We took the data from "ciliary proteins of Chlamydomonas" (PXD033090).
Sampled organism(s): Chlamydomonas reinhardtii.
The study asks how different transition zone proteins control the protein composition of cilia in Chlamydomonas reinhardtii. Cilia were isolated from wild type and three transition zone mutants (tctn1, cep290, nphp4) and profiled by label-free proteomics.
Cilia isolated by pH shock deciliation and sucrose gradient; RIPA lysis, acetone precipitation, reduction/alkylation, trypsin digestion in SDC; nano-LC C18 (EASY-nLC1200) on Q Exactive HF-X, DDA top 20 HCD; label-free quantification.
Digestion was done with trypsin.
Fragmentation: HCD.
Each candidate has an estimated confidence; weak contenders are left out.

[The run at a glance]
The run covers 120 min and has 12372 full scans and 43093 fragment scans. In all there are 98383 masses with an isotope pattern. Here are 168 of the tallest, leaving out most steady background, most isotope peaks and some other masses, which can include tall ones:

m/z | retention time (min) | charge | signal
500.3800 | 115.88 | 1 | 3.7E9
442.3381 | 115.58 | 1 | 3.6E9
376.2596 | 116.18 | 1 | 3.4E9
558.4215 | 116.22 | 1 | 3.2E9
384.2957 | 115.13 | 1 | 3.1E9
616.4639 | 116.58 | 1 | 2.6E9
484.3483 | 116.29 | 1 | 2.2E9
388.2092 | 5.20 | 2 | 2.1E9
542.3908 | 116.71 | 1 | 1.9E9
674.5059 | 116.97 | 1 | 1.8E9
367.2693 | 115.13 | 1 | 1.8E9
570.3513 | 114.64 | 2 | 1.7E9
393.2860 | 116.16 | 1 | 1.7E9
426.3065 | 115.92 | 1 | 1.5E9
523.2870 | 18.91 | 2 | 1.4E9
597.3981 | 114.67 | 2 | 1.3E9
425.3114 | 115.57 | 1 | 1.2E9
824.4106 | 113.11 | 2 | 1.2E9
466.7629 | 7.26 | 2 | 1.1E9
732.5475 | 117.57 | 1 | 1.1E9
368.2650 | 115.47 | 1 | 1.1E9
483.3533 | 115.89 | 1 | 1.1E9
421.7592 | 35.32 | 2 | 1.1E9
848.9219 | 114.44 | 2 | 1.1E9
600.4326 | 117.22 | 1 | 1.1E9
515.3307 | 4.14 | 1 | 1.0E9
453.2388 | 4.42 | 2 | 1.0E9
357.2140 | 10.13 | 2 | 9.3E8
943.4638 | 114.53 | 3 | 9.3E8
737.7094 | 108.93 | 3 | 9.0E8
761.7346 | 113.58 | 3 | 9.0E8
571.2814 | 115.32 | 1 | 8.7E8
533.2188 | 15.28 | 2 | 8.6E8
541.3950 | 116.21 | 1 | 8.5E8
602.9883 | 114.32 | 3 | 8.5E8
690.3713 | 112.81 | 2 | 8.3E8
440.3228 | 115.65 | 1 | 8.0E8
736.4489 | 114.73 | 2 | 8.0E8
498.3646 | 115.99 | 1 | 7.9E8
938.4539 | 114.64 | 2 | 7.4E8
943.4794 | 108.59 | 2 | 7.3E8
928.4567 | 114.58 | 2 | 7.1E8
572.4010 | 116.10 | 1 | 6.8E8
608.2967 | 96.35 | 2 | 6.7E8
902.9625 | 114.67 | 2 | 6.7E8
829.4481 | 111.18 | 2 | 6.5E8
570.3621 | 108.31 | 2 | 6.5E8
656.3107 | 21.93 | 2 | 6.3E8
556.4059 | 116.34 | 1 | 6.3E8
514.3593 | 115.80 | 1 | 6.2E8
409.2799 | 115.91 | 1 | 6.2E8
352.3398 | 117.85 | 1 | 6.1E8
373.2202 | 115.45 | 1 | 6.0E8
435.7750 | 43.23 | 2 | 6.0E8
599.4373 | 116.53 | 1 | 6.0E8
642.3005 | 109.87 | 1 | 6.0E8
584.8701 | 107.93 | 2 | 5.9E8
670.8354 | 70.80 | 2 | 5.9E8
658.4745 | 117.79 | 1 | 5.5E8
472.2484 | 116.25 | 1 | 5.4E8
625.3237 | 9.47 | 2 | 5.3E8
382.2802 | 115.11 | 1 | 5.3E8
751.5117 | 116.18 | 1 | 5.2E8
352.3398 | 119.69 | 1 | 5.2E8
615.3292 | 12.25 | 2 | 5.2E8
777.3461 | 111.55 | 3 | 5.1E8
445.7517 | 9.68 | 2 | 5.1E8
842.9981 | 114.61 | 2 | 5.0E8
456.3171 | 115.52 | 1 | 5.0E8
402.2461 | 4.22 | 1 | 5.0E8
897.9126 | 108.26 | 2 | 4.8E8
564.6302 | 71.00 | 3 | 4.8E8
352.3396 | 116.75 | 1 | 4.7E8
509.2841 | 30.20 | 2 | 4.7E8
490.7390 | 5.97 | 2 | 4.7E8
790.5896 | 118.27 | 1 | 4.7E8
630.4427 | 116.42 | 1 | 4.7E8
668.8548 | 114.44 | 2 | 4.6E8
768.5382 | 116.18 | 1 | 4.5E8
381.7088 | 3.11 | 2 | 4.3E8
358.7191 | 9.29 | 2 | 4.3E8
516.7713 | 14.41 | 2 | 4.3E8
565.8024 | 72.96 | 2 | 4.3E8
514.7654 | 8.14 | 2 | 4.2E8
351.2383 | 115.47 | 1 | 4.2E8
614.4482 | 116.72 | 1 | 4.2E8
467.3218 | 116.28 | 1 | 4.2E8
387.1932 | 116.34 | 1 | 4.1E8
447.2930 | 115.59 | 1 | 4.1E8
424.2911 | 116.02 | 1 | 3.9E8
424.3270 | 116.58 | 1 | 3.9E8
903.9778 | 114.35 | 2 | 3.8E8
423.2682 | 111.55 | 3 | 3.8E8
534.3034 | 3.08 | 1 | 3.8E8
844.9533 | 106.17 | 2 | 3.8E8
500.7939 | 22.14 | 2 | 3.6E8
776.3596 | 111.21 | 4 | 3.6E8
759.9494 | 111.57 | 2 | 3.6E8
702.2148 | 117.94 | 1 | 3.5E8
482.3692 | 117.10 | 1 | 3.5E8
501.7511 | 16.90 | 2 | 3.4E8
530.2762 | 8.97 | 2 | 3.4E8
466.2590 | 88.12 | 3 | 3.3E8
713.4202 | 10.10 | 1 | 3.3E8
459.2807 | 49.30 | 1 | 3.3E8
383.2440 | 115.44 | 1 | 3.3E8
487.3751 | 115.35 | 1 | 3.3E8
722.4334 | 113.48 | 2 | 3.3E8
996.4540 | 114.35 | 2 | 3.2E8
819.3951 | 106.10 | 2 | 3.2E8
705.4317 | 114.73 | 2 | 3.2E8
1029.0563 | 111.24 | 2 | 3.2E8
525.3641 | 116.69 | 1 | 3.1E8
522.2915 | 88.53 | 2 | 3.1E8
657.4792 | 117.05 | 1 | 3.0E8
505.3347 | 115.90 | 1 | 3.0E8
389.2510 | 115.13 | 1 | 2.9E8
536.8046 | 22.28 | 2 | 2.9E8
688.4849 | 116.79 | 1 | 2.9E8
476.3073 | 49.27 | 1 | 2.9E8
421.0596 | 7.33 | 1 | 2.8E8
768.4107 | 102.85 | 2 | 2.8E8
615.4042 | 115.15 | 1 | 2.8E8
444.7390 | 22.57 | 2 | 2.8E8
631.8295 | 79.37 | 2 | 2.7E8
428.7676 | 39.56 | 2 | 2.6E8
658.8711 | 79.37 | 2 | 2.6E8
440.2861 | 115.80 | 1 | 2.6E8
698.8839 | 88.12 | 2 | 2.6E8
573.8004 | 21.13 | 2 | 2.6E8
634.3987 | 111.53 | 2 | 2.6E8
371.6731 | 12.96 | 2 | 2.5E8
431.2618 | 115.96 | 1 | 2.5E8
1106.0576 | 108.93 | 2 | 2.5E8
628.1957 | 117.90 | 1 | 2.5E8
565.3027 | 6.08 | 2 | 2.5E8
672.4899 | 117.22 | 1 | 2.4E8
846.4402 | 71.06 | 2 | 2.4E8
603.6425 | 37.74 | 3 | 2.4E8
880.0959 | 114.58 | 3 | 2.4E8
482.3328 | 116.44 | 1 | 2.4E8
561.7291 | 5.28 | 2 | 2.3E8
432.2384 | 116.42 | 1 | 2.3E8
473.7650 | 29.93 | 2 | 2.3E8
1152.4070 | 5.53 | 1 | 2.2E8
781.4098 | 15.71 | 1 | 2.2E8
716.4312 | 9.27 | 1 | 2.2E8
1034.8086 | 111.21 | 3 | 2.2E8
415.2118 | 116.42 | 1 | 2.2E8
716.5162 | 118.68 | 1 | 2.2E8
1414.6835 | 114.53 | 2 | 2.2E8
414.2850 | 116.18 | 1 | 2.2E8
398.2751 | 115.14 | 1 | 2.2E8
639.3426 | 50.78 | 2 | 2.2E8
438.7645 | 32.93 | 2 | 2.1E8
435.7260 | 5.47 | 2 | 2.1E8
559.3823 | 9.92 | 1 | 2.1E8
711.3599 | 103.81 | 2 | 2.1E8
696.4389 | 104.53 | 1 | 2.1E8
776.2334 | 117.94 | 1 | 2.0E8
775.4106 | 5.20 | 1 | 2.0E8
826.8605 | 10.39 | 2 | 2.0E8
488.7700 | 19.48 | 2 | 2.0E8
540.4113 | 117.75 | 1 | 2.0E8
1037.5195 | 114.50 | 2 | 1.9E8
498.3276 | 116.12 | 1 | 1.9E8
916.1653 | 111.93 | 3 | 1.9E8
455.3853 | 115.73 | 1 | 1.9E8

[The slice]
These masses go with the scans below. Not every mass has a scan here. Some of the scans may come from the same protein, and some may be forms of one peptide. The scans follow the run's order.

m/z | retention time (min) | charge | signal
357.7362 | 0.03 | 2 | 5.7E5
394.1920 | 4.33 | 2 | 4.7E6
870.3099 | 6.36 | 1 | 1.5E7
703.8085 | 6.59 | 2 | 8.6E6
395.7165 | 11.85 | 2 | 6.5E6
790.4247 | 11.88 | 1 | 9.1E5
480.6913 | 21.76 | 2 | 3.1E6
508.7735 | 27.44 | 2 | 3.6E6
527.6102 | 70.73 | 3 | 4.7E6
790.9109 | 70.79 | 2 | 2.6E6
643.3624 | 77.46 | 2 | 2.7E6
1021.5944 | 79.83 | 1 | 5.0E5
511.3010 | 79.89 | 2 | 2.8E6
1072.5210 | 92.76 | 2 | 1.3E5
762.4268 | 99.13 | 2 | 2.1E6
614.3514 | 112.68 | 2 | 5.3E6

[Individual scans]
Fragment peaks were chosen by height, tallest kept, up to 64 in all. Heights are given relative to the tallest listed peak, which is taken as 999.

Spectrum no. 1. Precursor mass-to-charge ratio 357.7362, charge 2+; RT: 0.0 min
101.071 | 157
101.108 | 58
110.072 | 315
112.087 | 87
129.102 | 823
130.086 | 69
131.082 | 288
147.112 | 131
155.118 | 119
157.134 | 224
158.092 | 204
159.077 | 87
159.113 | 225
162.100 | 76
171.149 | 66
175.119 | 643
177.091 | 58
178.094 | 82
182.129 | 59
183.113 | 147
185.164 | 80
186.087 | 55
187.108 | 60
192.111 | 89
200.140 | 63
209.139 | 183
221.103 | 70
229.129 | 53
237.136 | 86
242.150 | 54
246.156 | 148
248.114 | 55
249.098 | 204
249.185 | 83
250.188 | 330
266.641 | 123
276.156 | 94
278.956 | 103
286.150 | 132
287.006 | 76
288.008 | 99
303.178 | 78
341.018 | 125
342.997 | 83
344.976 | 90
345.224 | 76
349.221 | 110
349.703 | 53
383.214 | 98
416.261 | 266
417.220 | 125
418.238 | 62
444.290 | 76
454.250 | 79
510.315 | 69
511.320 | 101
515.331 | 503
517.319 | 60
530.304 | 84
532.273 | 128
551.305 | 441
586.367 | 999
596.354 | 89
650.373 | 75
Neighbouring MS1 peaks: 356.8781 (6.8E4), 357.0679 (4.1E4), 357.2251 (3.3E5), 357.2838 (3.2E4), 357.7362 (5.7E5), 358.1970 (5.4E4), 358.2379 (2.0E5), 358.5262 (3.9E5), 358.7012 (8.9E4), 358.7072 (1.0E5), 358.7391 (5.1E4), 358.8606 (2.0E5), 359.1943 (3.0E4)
Assigned peaks:
- a1, 101.108
- immonium R-NH3, 112.087
- y1-NH3, 158.092
- y1, 175.119
- b2-H2O, 182.129
- b2-NH3, 183.113
- b2, 200.140
- int LAG, 242.150
- y3-NH3, 286.150
- y3, 303.178
- p-NH3++, 349.221
- y4, 416.261
- y5, 515.331
- y6, 586.367
Sequence: KAVLAGR
Estimated probability: 0.90

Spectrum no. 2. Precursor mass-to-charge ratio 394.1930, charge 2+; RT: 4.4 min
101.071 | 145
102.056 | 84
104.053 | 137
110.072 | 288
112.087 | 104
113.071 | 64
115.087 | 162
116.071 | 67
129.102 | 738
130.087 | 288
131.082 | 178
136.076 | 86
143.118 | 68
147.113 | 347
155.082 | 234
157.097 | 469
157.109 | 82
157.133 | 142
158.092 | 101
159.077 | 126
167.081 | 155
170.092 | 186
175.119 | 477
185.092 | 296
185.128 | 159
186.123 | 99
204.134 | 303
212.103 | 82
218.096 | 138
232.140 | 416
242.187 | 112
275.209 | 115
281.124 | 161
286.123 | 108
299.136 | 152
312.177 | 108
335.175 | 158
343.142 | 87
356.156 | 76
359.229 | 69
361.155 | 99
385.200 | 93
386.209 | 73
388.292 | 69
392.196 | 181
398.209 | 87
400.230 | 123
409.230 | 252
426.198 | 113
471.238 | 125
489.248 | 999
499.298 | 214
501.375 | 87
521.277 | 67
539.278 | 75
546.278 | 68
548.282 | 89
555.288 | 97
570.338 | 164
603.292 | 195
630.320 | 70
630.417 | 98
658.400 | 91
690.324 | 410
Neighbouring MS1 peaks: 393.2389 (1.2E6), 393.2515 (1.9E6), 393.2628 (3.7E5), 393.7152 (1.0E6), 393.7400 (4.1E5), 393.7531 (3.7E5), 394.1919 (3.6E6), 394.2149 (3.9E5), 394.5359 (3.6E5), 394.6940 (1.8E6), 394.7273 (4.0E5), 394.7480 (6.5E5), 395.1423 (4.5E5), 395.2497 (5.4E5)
Assigned peaks:
- immonium M, 104.053
- y1-H2O, 129.102
- y1-NH3, 130.087
- y1, 147.113
- a2, 157.097
- b2-H2O, 167.081
- b2, 185.092
- y2-H2O, 186.123
- y2, 204.134
- b3-H2O, 281.124
- int PGM, 286.123
- b3, 299.136
- y3, 335.175
- int PGMG, 343.142
- int SNPG, 356.156
- y4, 392.196
- y5, 489.248
- y6, 603.292
- y7, 690.324
Sequence: PSNPGMGK
Estimated probability: 0.99

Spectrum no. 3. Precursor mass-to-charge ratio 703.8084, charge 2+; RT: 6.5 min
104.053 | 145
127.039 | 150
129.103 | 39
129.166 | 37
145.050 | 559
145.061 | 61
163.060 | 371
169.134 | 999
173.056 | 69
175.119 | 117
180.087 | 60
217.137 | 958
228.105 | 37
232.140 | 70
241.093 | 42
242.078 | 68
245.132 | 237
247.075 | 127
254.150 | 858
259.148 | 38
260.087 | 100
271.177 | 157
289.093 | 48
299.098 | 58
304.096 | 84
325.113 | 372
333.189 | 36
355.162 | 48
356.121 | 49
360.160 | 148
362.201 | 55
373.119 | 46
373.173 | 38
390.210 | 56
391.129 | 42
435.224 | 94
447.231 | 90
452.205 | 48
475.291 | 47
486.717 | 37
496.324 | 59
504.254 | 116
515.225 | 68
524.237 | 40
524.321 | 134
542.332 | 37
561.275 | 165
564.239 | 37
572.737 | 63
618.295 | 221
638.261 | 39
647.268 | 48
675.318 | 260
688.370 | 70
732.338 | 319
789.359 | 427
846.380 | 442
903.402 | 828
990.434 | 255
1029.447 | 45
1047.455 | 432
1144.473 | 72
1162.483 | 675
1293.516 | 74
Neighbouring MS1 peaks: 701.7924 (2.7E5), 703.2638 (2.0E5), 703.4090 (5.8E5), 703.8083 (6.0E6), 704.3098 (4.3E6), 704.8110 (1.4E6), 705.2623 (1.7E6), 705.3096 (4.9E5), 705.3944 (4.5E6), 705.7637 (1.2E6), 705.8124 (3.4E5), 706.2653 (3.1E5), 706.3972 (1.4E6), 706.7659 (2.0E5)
Assigned peaks:
- immonium M, 104.053
- int GS, 145.061
- int DG, 173.056
- y1, 175.119
- a2, 217.137
- y2, 232.140
- int DGS-H2O, 242.078
- b2, 245.132
- int MD, 247.075
- int DGS, 260.087
- int MDG, 304.096
- y3, 333.189
- b3, 360.160
- y4, 390.210
- int MDGS, 391.129
- y5, 447.231
- y13++, 452.205
- y14-H2O++, 486.717
- y6, 504.254
- y15-H2O++, 515.225
- y15++, 524.237
- y7, 561.275
- y16-H2O++, 572.737
- y8, 618.295
- y17-H2O++, 638.261
- y17++, 647.268
- y9, 675.318
- y10, 732.338
- y11, 789.359
- y12, 846.380
- y13, 903.402
- y14, 990.434
- y15-H2O, 1029.447
- y15, 1047.455
- y16-H2O, 1144.473
- y16, 1162.483
- y17, 1293.516
Sequence: LMDGSGGGGGGGGGGTGR
Estimated probability: 0.99

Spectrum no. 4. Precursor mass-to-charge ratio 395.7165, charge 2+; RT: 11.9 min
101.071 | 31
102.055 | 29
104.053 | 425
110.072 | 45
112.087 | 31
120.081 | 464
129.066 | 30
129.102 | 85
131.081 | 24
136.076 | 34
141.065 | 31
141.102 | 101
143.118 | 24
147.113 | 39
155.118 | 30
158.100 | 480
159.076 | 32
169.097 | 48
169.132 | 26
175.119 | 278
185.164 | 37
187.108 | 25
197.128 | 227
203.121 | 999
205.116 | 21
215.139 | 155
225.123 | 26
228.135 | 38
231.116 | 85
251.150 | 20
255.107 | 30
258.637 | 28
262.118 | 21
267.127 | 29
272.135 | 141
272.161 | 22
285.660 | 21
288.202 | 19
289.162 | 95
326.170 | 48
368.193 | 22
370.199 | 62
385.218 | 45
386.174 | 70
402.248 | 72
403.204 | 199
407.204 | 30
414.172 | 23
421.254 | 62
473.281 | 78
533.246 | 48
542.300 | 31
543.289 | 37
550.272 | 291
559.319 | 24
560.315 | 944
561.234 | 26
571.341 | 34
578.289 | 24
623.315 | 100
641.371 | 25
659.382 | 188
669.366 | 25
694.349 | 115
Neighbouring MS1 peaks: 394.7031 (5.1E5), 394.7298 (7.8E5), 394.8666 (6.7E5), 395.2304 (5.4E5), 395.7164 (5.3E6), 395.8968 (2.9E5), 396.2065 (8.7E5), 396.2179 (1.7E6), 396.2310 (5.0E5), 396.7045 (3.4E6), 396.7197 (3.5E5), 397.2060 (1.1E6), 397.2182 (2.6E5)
Assigned peaks:
- immonium M, 104.053
- immonium R-NH3, 112.087
- int SA-CO, 131.081
- int SA-H2O, 141.065
- int SA, 159.076
- int VS-H2O, 169.097
- y1, 175.119
- int VS, 187.108
- a2, 203.121
- int LN, 228.135
- b2, 231.116
- y2-NH3, 272.135
- int SAL, 272.161
- y2, 289.162
- y3-NH3, 385.218
- y3, 402.248
- y4, 473.281
- y5-H2O, 542.300
- y5-NH3, 543.289
- y5, 560.315
- y6-H2O, 641.371
- y6, 659.382
Sequence: MVSALNR
Estimated probability: 0.99

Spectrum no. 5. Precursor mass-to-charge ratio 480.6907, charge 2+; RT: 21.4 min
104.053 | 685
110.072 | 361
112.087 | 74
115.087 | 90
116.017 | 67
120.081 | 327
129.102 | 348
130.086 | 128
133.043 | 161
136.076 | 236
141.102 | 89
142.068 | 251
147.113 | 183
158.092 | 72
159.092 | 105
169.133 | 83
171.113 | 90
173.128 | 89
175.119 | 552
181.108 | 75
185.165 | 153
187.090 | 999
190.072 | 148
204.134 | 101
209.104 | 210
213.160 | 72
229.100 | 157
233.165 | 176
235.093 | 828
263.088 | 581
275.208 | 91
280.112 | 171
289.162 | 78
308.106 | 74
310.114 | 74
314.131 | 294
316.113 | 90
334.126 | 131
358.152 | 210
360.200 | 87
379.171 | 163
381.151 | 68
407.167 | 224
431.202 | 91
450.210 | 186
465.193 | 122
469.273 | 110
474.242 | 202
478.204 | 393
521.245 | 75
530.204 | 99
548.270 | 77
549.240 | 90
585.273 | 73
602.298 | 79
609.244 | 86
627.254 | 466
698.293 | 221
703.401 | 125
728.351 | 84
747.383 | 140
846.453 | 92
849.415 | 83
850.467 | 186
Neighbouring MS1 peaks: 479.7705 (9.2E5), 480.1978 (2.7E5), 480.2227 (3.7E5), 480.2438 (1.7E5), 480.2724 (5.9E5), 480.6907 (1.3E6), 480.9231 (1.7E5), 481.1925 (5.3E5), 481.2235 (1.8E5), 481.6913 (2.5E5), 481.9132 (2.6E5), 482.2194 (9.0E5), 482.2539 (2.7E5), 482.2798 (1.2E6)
Assigned peaks:
- immonium M, 104.053
- immonium H, 110.072
- a2, 235.093
- b2, 263.088
- int GDH, 310.114
- y6++, 314.131
- b3-H2O, 316.113
- b3, 334.126
- y3, 358.152
- int GDHA, 381.151
- int PGDH, 407.167
- int PGDHA, 478.204
- y5, 530.204
- y6-H2O, 609.244
- y6, 627.254
- y7, 698.293
Sequence: MMAPGDHAM
Estimated probability: 0.95

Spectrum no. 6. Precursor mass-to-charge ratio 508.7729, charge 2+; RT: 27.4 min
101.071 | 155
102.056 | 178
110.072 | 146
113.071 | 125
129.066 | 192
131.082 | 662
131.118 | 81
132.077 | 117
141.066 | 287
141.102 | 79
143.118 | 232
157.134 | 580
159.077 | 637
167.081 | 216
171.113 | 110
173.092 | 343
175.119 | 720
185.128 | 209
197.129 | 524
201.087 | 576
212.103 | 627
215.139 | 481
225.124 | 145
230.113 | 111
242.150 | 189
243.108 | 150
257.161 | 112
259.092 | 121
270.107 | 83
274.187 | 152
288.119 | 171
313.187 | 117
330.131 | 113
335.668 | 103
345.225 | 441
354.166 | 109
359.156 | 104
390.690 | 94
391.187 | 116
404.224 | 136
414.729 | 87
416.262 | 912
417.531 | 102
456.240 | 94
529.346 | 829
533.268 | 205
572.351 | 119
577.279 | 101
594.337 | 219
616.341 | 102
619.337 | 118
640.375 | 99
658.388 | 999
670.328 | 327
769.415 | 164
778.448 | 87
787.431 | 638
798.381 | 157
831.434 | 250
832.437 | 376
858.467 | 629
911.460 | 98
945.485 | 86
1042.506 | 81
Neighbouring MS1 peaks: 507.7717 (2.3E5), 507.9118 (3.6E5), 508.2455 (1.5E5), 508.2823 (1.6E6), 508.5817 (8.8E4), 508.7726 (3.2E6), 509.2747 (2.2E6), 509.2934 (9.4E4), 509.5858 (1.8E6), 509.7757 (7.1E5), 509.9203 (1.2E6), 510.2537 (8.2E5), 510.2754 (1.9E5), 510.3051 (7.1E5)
Assigned peaks:
- immonium E, 102.056
- a2, 131.082
- b2-H2O, 141.066
- int AV-CO, 143.118
- int LA-CO, 157.134
- b2, 159.077
- int AV, 171.113
- int AE-CO, 173.092
- y1, 175.119
- int LA, 185.128
- int AE, 201.087
- b3-H2O, 212.103
- b3, 230.113
- int AAV, 242.150
- y2-NH3, 257.161
- int EE, 259.092
- int SAE-H2O, 270.107
- y2, 274.187
- int SAE, 288.119
- int AEE, 330.131
- y3, 345.225
- b4, 359.156
- y4, 416.262
- y5, 529.346
- y6-H2O, 640.375
- y6, 658.388
- y7-H2O, 769.415
- y7, 787.431
- y8, 858.467
Sequence: ASAEELAAVR
Estimated probability: 0.99

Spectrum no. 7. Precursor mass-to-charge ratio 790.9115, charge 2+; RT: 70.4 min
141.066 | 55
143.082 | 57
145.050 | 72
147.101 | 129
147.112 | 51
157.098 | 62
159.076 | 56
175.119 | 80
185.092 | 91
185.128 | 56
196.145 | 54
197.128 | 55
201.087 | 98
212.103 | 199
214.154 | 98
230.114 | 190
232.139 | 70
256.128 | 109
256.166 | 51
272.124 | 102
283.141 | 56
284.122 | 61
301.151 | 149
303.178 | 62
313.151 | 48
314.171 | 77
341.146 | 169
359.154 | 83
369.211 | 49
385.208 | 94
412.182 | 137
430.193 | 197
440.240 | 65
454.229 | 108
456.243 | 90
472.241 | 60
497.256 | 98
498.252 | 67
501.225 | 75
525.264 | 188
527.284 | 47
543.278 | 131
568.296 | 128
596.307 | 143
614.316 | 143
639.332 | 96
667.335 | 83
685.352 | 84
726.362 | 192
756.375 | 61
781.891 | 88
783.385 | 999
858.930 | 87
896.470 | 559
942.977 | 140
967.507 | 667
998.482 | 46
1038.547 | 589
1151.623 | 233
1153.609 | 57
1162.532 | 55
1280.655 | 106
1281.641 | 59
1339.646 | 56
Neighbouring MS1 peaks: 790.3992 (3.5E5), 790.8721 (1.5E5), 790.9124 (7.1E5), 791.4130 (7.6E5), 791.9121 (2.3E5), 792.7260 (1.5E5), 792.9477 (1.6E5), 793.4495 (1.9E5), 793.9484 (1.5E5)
Assigned peaks:
- b2-H2O, 141.066
- int AA, 143.082
- b2, 159.076
- y1, 175.119
- int LA, 185.128
- int AE, 201.087
- b3-H2O, 212.103
- b3, 230.114
- y2, 232.139
- int LAA, 256.166
- int AAE, 272.124
- b4-H2O, 283.141
- b4, 301.151
- y3, 303.178
- int AEL, 314.171
- int SAAE, 359.154
- int AAEL, 385.208
- b5-H2O, 412.182
- b5, 430.193
- y4, 440.240
- y5, 497.256
- b6-H2O, 525.264
- b6, 543.278
- y6, 568.296
- b7-H2O, 596.307
- b7, 614.316
- y7, 639.332
- b8-H2O, 667.335
- b8, 685.352
- y8, 726.362
- y9, 783.385
- y10, 896.470
- y11, 967.507
- y12, 1038.547
- y13, 1151.623
Sequence: ASAAELAALGSAAGHAGR
Estimated probability: 0.99

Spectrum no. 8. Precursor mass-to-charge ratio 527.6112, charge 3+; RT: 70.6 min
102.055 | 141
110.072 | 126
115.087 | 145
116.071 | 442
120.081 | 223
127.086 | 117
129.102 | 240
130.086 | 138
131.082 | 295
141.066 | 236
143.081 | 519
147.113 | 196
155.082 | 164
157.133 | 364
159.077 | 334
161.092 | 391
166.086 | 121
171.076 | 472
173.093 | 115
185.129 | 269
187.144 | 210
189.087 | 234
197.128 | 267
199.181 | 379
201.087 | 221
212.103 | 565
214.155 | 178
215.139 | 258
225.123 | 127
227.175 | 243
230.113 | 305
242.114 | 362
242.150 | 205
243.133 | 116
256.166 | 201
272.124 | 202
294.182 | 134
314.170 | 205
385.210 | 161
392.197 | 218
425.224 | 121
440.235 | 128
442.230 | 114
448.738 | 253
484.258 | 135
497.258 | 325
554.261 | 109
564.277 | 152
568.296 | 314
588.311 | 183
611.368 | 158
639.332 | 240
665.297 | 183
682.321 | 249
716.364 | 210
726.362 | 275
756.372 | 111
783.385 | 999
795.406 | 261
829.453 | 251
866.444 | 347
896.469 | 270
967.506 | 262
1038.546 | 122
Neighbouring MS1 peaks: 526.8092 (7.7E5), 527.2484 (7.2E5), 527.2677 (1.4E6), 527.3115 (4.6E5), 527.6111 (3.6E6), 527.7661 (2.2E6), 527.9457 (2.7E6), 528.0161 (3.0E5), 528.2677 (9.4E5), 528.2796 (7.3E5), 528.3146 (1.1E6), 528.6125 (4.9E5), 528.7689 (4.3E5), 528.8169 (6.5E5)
Same neutral mass as scan 7, at another charge and at about the same time. Shared peaks include scan 7's y5, y6, y7, y8, y9, y10, y11 and y12.
Assigned peaks:
- immonium E, 102.055
- immonium H, 110.072
- a2, 131.082
- b2-H2O, 141.066
- b2, 159.077
- b3-H2O, 212.103
- b3, 230.113
- int ALG, 242.150
- int LAA, 256.166
- int AAE, 272.124
- int AEL, 314.170
- int AAEL, 385.210
- y9++, 392.197
- y4, 440.235
- y10++, 448.738
- y11++, 484.258
- y5, 497.258
- y6, 568.296
- y7, 639.332
- y8, 726.362
- y9, 783.385
- y10, 896.469
- y11, 967.506
- y12, 1038.546
Sequence: ASAAELAALGSAAGHAGR
Estimated probability: 0.99

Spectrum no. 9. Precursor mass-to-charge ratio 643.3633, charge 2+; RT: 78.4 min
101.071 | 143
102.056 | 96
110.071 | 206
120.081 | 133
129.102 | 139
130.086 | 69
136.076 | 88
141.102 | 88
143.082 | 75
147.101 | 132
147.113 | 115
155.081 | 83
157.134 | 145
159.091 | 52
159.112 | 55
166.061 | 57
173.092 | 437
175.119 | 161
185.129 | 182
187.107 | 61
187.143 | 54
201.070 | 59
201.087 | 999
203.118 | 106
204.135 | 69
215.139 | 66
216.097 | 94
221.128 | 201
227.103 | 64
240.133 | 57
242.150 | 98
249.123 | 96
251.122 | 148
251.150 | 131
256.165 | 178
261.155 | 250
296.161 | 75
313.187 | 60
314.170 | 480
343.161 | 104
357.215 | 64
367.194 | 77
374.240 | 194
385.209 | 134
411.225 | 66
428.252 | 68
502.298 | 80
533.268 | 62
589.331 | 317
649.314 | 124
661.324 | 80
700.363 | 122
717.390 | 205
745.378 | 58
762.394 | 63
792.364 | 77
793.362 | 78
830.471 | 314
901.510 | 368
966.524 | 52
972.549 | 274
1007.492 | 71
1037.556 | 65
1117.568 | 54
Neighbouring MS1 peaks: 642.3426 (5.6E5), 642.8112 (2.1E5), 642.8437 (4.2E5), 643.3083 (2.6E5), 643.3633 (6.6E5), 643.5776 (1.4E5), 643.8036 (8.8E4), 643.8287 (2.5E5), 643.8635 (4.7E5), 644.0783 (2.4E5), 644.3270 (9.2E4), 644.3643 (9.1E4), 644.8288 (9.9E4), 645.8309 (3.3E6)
Assigned peaks:
- immonium Q, 101.071
- immonium E, 102.056
- y1-H2O, 129.102
- y1-NH3, 130.086
- int AA, 143.082
- y1, 147.113
- int LA-CO, 157.134
- a2, 173.092
- int LA, 185.129
- y2-NH3, 187.107
- b2, 201.087
- y2, 204.135
- int QS, 216.097
- int LQ, 242.150
- int LAA, 256.165
- y3, 261.155
- b3-H2O, 296.161
- int ALQ, 313.187
- b3, 314.170
- y4-NH3, 357.215
- b4-H2O, 367.194
- y4, 374.240
- b4, 385.209
- y5, 502.298
- y6, 589.331
- y7-NH3, 700.363
- y7, 717.390
- y8, 830.471
- y9, 901.510
- y10, 972.549
Sequence: AELAALQSQLGGK
Estimated probability: 0.99

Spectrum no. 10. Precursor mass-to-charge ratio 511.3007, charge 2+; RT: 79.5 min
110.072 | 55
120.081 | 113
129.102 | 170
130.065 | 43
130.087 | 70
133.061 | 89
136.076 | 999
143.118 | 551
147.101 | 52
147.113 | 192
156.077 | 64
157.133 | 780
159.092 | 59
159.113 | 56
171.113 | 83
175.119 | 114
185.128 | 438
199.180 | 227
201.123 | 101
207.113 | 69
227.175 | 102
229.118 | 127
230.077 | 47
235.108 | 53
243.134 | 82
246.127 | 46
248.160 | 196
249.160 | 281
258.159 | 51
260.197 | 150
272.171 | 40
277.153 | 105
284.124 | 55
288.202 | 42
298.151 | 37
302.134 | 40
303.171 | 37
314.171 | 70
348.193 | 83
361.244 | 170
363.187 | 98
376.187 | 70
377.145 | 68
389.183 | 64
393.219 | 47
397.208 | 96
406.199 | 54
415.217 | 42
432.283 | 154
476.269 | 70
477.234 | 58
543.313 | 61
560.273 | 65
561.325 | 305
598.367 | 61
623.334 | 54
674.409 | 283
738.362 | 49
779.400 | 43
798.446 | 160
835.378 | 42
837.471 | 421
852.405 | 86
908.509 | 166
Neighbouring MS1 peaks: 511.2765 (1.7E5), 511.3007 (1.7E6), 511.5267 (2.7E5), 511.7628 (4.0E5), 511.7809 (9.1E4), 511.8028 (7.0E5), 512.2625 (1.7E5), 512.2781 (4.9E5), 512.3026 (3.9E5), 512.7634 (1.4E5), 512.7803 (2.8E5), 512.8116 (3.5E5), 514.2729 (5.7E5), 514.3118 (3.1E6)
Assigned peaks:
- y1-H2O, 129.102
- y1-NH3, 130.087
- immonium Y, 136.076
- y1, 147.113
- a2, 157.133
- b2, 185.128
- int AY-CO, 207.113
- int AY, 235.108
- int LE, 243.134
- int YL-CO, 249.160
- y2, 260.197
- int YL, 277.153
- int EAT-H2O, 284.124
- int EAT, 302.134
- int LEA, 314.171
- b3, 348.193
- y3, 361.244
- int YLE, 406.199
- int LEAT, 415.217
- y4, 432.283
- int AYLE, 477.234
- y5-H2O, 543.313
- y5, 561.325
- y6, 674.409
- y7, 837.471
- y8, 908.509
Sequence: LAYLEATLK
Estimated probability: 0.99
Probably mixed in: GLNDFLDTK (2+), giving b2 171.113, y2 248.160, y3 363.187, y4 476.269, y6 738.362, y7 852.405

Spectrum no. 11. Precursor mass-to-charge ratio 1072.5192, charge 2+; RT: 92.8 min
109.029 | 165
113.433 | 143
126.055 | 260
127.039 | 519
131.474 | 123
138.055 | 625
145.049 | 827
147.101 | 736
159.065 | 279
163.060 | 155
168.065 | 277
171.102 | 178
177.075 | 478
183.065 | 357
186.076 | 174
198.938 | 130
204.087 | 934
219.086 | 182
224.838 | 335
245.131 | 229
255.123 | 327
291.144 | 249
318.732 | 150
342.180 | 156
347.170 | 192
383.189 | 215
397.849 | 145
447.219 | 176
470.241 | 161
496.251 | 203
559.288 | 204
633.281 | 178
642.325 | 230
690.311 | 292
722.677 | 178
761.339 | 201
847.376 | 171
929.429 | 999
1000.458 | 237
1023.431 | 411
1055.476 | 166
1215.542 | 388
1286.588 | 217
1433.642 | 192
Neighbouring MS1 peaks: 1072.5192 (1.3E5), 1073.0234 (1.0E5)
Assigned peaks:
- b2, 245.131
- y5, 447.219
- b5-H2O, 470.241
- b6, 559.288
- y7, 633.281
- y8, 690.311
- y9, 761.339
- y11, 929.429
- y12, 1000.458
- y15, 1215.542
- y16, 1286.588
Sequence: LMAATALDAAGSAAPAAGGEGGEGK
Estimated probability: 0.90

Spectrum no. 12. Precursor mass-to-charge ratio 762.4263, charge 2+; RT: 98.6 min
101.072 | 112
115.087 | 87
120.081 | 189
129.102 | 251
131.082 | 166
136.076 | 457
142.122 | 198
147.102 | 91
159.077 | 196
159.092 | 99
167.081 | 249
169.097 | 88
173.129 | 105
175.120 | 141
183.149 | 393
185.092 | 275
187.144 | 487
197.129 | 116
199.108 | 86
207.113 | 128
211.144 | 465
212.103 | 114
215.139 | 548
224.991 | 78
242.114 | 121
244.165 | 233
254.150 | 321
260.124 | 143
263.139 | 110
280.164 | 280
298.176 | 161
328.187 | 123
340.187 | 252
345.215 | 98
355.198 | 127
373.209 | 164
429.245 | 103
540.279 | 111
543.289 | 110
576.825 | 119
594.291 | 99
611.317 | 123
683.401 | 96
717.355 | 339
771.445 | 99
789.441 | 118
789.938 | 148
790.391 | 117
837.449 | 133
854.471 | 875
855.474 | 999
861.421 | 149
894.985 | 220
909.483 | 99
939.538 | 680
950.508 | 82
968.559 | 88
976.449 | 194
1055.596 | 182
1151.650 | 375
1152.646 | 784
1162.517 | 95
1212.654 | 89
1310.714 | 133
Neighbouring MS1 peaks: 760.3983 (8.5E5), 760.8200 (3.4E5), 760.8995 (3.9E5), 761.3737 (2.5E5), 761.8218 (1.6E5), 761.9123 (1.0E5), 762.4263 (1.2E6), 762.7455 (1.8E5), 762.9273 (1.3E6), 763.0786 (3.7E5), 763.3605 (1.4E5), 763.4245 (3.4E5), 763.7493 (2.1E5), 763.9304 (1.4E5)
Assigned peaks:
- y1-H2O, 129.102
- a2, 187.144
- b2-H2O, 197.129
- b2, 215.139
- int TGT-H2O, 242.114
- y2, 244.165
- b3-H2O, 254.150
- int TGT, 260.124
- y3-NH3, 298.176
- a4, 345.215
- b4-H2O, 355.198
- b4, 373.209
- y4, 429.245
- int PTLNN, 540.279
- y5, 543.289
- int PTLNNA, 611.317
- y8-NH3, 837.449
- y8, 854.471
- y11, 1151.650
Sequence: LTGTPSLPTLNNAPK
Estimated probability: 0.90

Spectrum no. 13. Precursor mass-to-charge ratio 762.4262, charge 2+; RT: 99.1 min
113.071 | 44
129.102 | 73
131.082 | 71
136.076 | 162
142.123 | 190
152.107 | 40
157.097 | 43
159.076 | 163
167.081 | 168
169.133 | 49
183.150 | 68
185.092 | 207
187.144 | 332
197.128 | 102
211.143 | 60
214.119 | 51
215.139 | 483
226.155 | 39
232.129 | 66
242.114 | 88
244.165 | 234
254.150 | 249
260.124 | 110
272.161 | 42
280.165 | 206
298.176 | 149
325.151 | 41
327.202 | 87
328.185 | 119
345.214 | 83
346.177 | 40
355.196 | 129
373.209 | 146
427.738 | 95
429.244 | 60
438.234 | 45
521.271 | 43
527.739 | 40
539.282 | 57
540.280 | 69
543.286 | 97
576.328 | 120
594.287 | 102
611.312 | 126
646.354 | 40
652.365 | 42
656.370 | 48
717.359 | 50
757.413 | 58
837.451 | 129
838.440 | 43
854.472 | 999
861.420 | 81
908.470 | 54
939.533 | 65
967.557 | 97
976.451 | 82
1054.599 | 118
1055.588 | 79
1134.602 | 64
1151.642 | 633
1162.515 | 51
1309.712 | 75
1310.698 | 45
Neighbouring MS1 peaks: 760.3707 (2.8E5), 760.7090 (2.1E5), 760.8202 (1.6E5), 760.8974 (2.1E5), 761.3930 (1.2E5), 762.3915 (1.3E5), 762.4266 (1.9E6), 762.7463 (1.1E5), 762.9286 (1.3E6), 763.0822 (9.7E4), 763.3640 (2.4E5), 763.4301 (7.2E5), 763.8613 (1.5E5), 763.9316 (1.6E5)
The same precursor as scan 12. The peaks in common include that scan's b2, b4, y2, y4, y5, y8 and y11.
Assigned peaks:
- y1-H2O, 129.102
- int TG-CO, 131.082
- int PS-CO, 157.097
- int TG, 159.076
- int PS-H2O, 167.081
- int LP-CO, 183.150
- int PS, 185.092
- a2, 187.144
- b2-H2O, 197.128
- int LP, 211.143
- b2, 215.139
- y2-H2O, 226.155
- int TGT-H2O, 242.114
- y2, 244.165
- b3-H2O, 254.150
- int TGT, 260.124
- b3, 272.161
- y3-NH3, 298.176
- a4, 345.214
- b4-H2O, 355.196
- b4, 373.209
- y8++, 427.738
- y4, 429.244
- b6-H2O, 539.282
- int PTLNN, 540.280
- y5, 543.286
- y11++, 576.328
- int PTLNNA, 611.312
- y13-H2O++, 646.354
- b7-H2O, 652.365
- y6, 656.370
- y7, 757.413
- y8-NH3, 837.451
- y8, 854.472
- y9, 967.557
- y10, 1054.599
- y11-NH3, 1134.602
- y11, 1151.642
- y13, 1309.712
Sequence: LTGTPSLPTLNNAPK
Estimated probability: 0.99

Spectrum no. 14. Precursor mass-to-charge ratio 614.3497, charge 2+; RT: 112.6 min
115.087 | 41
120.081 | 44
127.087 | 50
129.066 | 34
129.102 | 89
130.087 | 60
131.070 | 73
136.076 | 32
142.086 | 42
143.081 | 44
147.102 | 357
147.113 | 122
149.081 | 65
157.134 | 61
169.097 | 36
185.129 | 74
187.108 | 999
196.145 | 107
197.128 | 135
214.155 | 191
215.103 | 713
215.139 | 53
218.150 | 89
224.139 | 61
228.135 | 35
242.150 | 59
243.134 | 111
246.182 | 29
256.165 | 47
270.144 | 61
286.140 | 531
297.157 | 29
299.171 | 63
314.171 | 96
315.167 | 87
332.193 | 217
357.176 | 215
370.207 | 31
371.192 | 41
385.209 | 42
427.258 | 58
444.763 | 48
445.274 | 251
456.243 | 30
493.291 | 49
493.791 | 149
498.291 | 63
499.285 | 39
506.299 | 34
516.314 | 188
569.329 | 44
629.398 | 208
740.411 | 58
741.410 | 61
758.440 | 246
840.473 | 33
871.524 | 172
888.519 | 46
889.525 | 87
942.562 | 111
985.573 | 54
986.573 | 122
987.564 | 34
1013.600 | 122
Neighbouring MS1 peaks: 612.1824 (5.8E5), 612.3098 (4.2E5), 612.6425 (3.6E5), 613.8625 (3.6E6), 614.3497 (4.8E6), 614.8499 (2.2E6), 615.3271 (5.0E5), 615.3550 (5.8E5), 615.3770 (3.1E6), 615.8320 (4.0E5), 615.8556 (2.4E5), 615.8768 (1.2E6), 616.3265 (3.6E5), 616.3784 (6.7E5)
Assigned peaks:
- int AA-CO, 115.087
- y1-H2O, 129.102
- y1-NH3, 130.087
- int AA, 143.081
- y1, 147.113
- int AL-CO, 157.134
- int AL, 185.129
- a2, 187.108
- b2, 215.103
- int LE-CO, 215.139
- y2, 218.150
- int LN, 228.135
- int VAA, 242.150
- int LE, 243.134
- int AAL, 256.165
- b3, 286.140
- int ALN, 299.171
- int ALE, 314.171
- y3-NH3, 315.167
- y3, 332.193
- b4, 357.176
- int ALNA, 370.207
- int AALE, 385.209
- y8-H2O++, 427.258
- y4, 445.274
- y5-NH3, 499.285
- y5, 516.314
- y6, 629.398
- y7-NH3, 741.410
- y7, 758.440
- y8, 871.524
- y9, 942.562
- y10, 1013.600
Sequence: DVAALELALNAK
Estimated probability: 0.99

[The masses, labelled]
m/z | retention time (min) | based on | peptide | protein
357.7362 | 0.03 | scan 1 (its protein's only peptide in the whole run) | KAVLAGR | Uncharacterized protein (A0A2K3DS11) (rests on one peptide)
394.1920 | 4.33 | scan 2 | PSNPGMGK | Uncharacterized protein (A8IFZ1)
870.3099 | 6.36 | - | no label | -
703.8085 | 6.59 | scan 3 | LMDGSGGGGGGGGGGTGR | Uncharacterized protein (A8IFZ1)
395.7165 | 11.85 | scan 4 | MVSALNR | Uncharacterized protein (A8IFZ1)
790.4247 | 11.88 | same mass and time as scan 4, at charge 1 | MVSALNR | Uncharacterized protein (A8IFZ1)
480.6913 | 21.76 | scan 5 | MMAPGDHAM | Uncharacterized protein (A8IFZ1)
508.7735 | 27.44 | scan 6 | ASAEELAAVR | Uncharacterized protein (A8IFZ1)
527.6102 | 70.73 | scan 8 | ASAAELAALGSAAGHAGR | Uncharacterized protein (A8IFZ1)
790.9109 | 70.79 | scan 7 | ASAAELAALGSAAGHAGR | Uncharacterized protein (A8IFZ1)
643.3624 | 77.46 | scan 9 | AELAALQSQLGGK | Uncharacterized protein (A8IFZ1)
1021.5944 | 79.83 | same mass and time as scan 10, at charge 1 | LAYLEATLK | Uncharacterized protein (A8IFZ1)
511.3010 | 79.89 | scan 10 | LAYLEATLK | Uncharacterized protein (A8IFZ1)
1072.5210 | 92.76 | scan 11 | LMAATALDAAGSAAPAAGGEGGEGK | Uncharacterized protein (A8IFZ1)
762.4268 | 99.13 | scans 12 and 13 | LTGTPSLPTLNNAPK | Uncharacterized protein (A8IFZ1)
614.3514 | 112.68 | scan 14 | DVAALELALNAK | Uncharacterized protein (A8IFZ1)

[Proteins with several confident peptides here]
- Scans 2, 3, 4, 5, 6, 7, 8, 9, 10, 11, 12, 13 and 14: 11 peptides of Uncharacterized protein (CHLRE_03g161550v5, A8IFZ1). These scans cover residues 559-570, 613-637, 661-683, 690-707, 782-788, 877-885, 927-953 and 1068-1090 of its 1122 residues.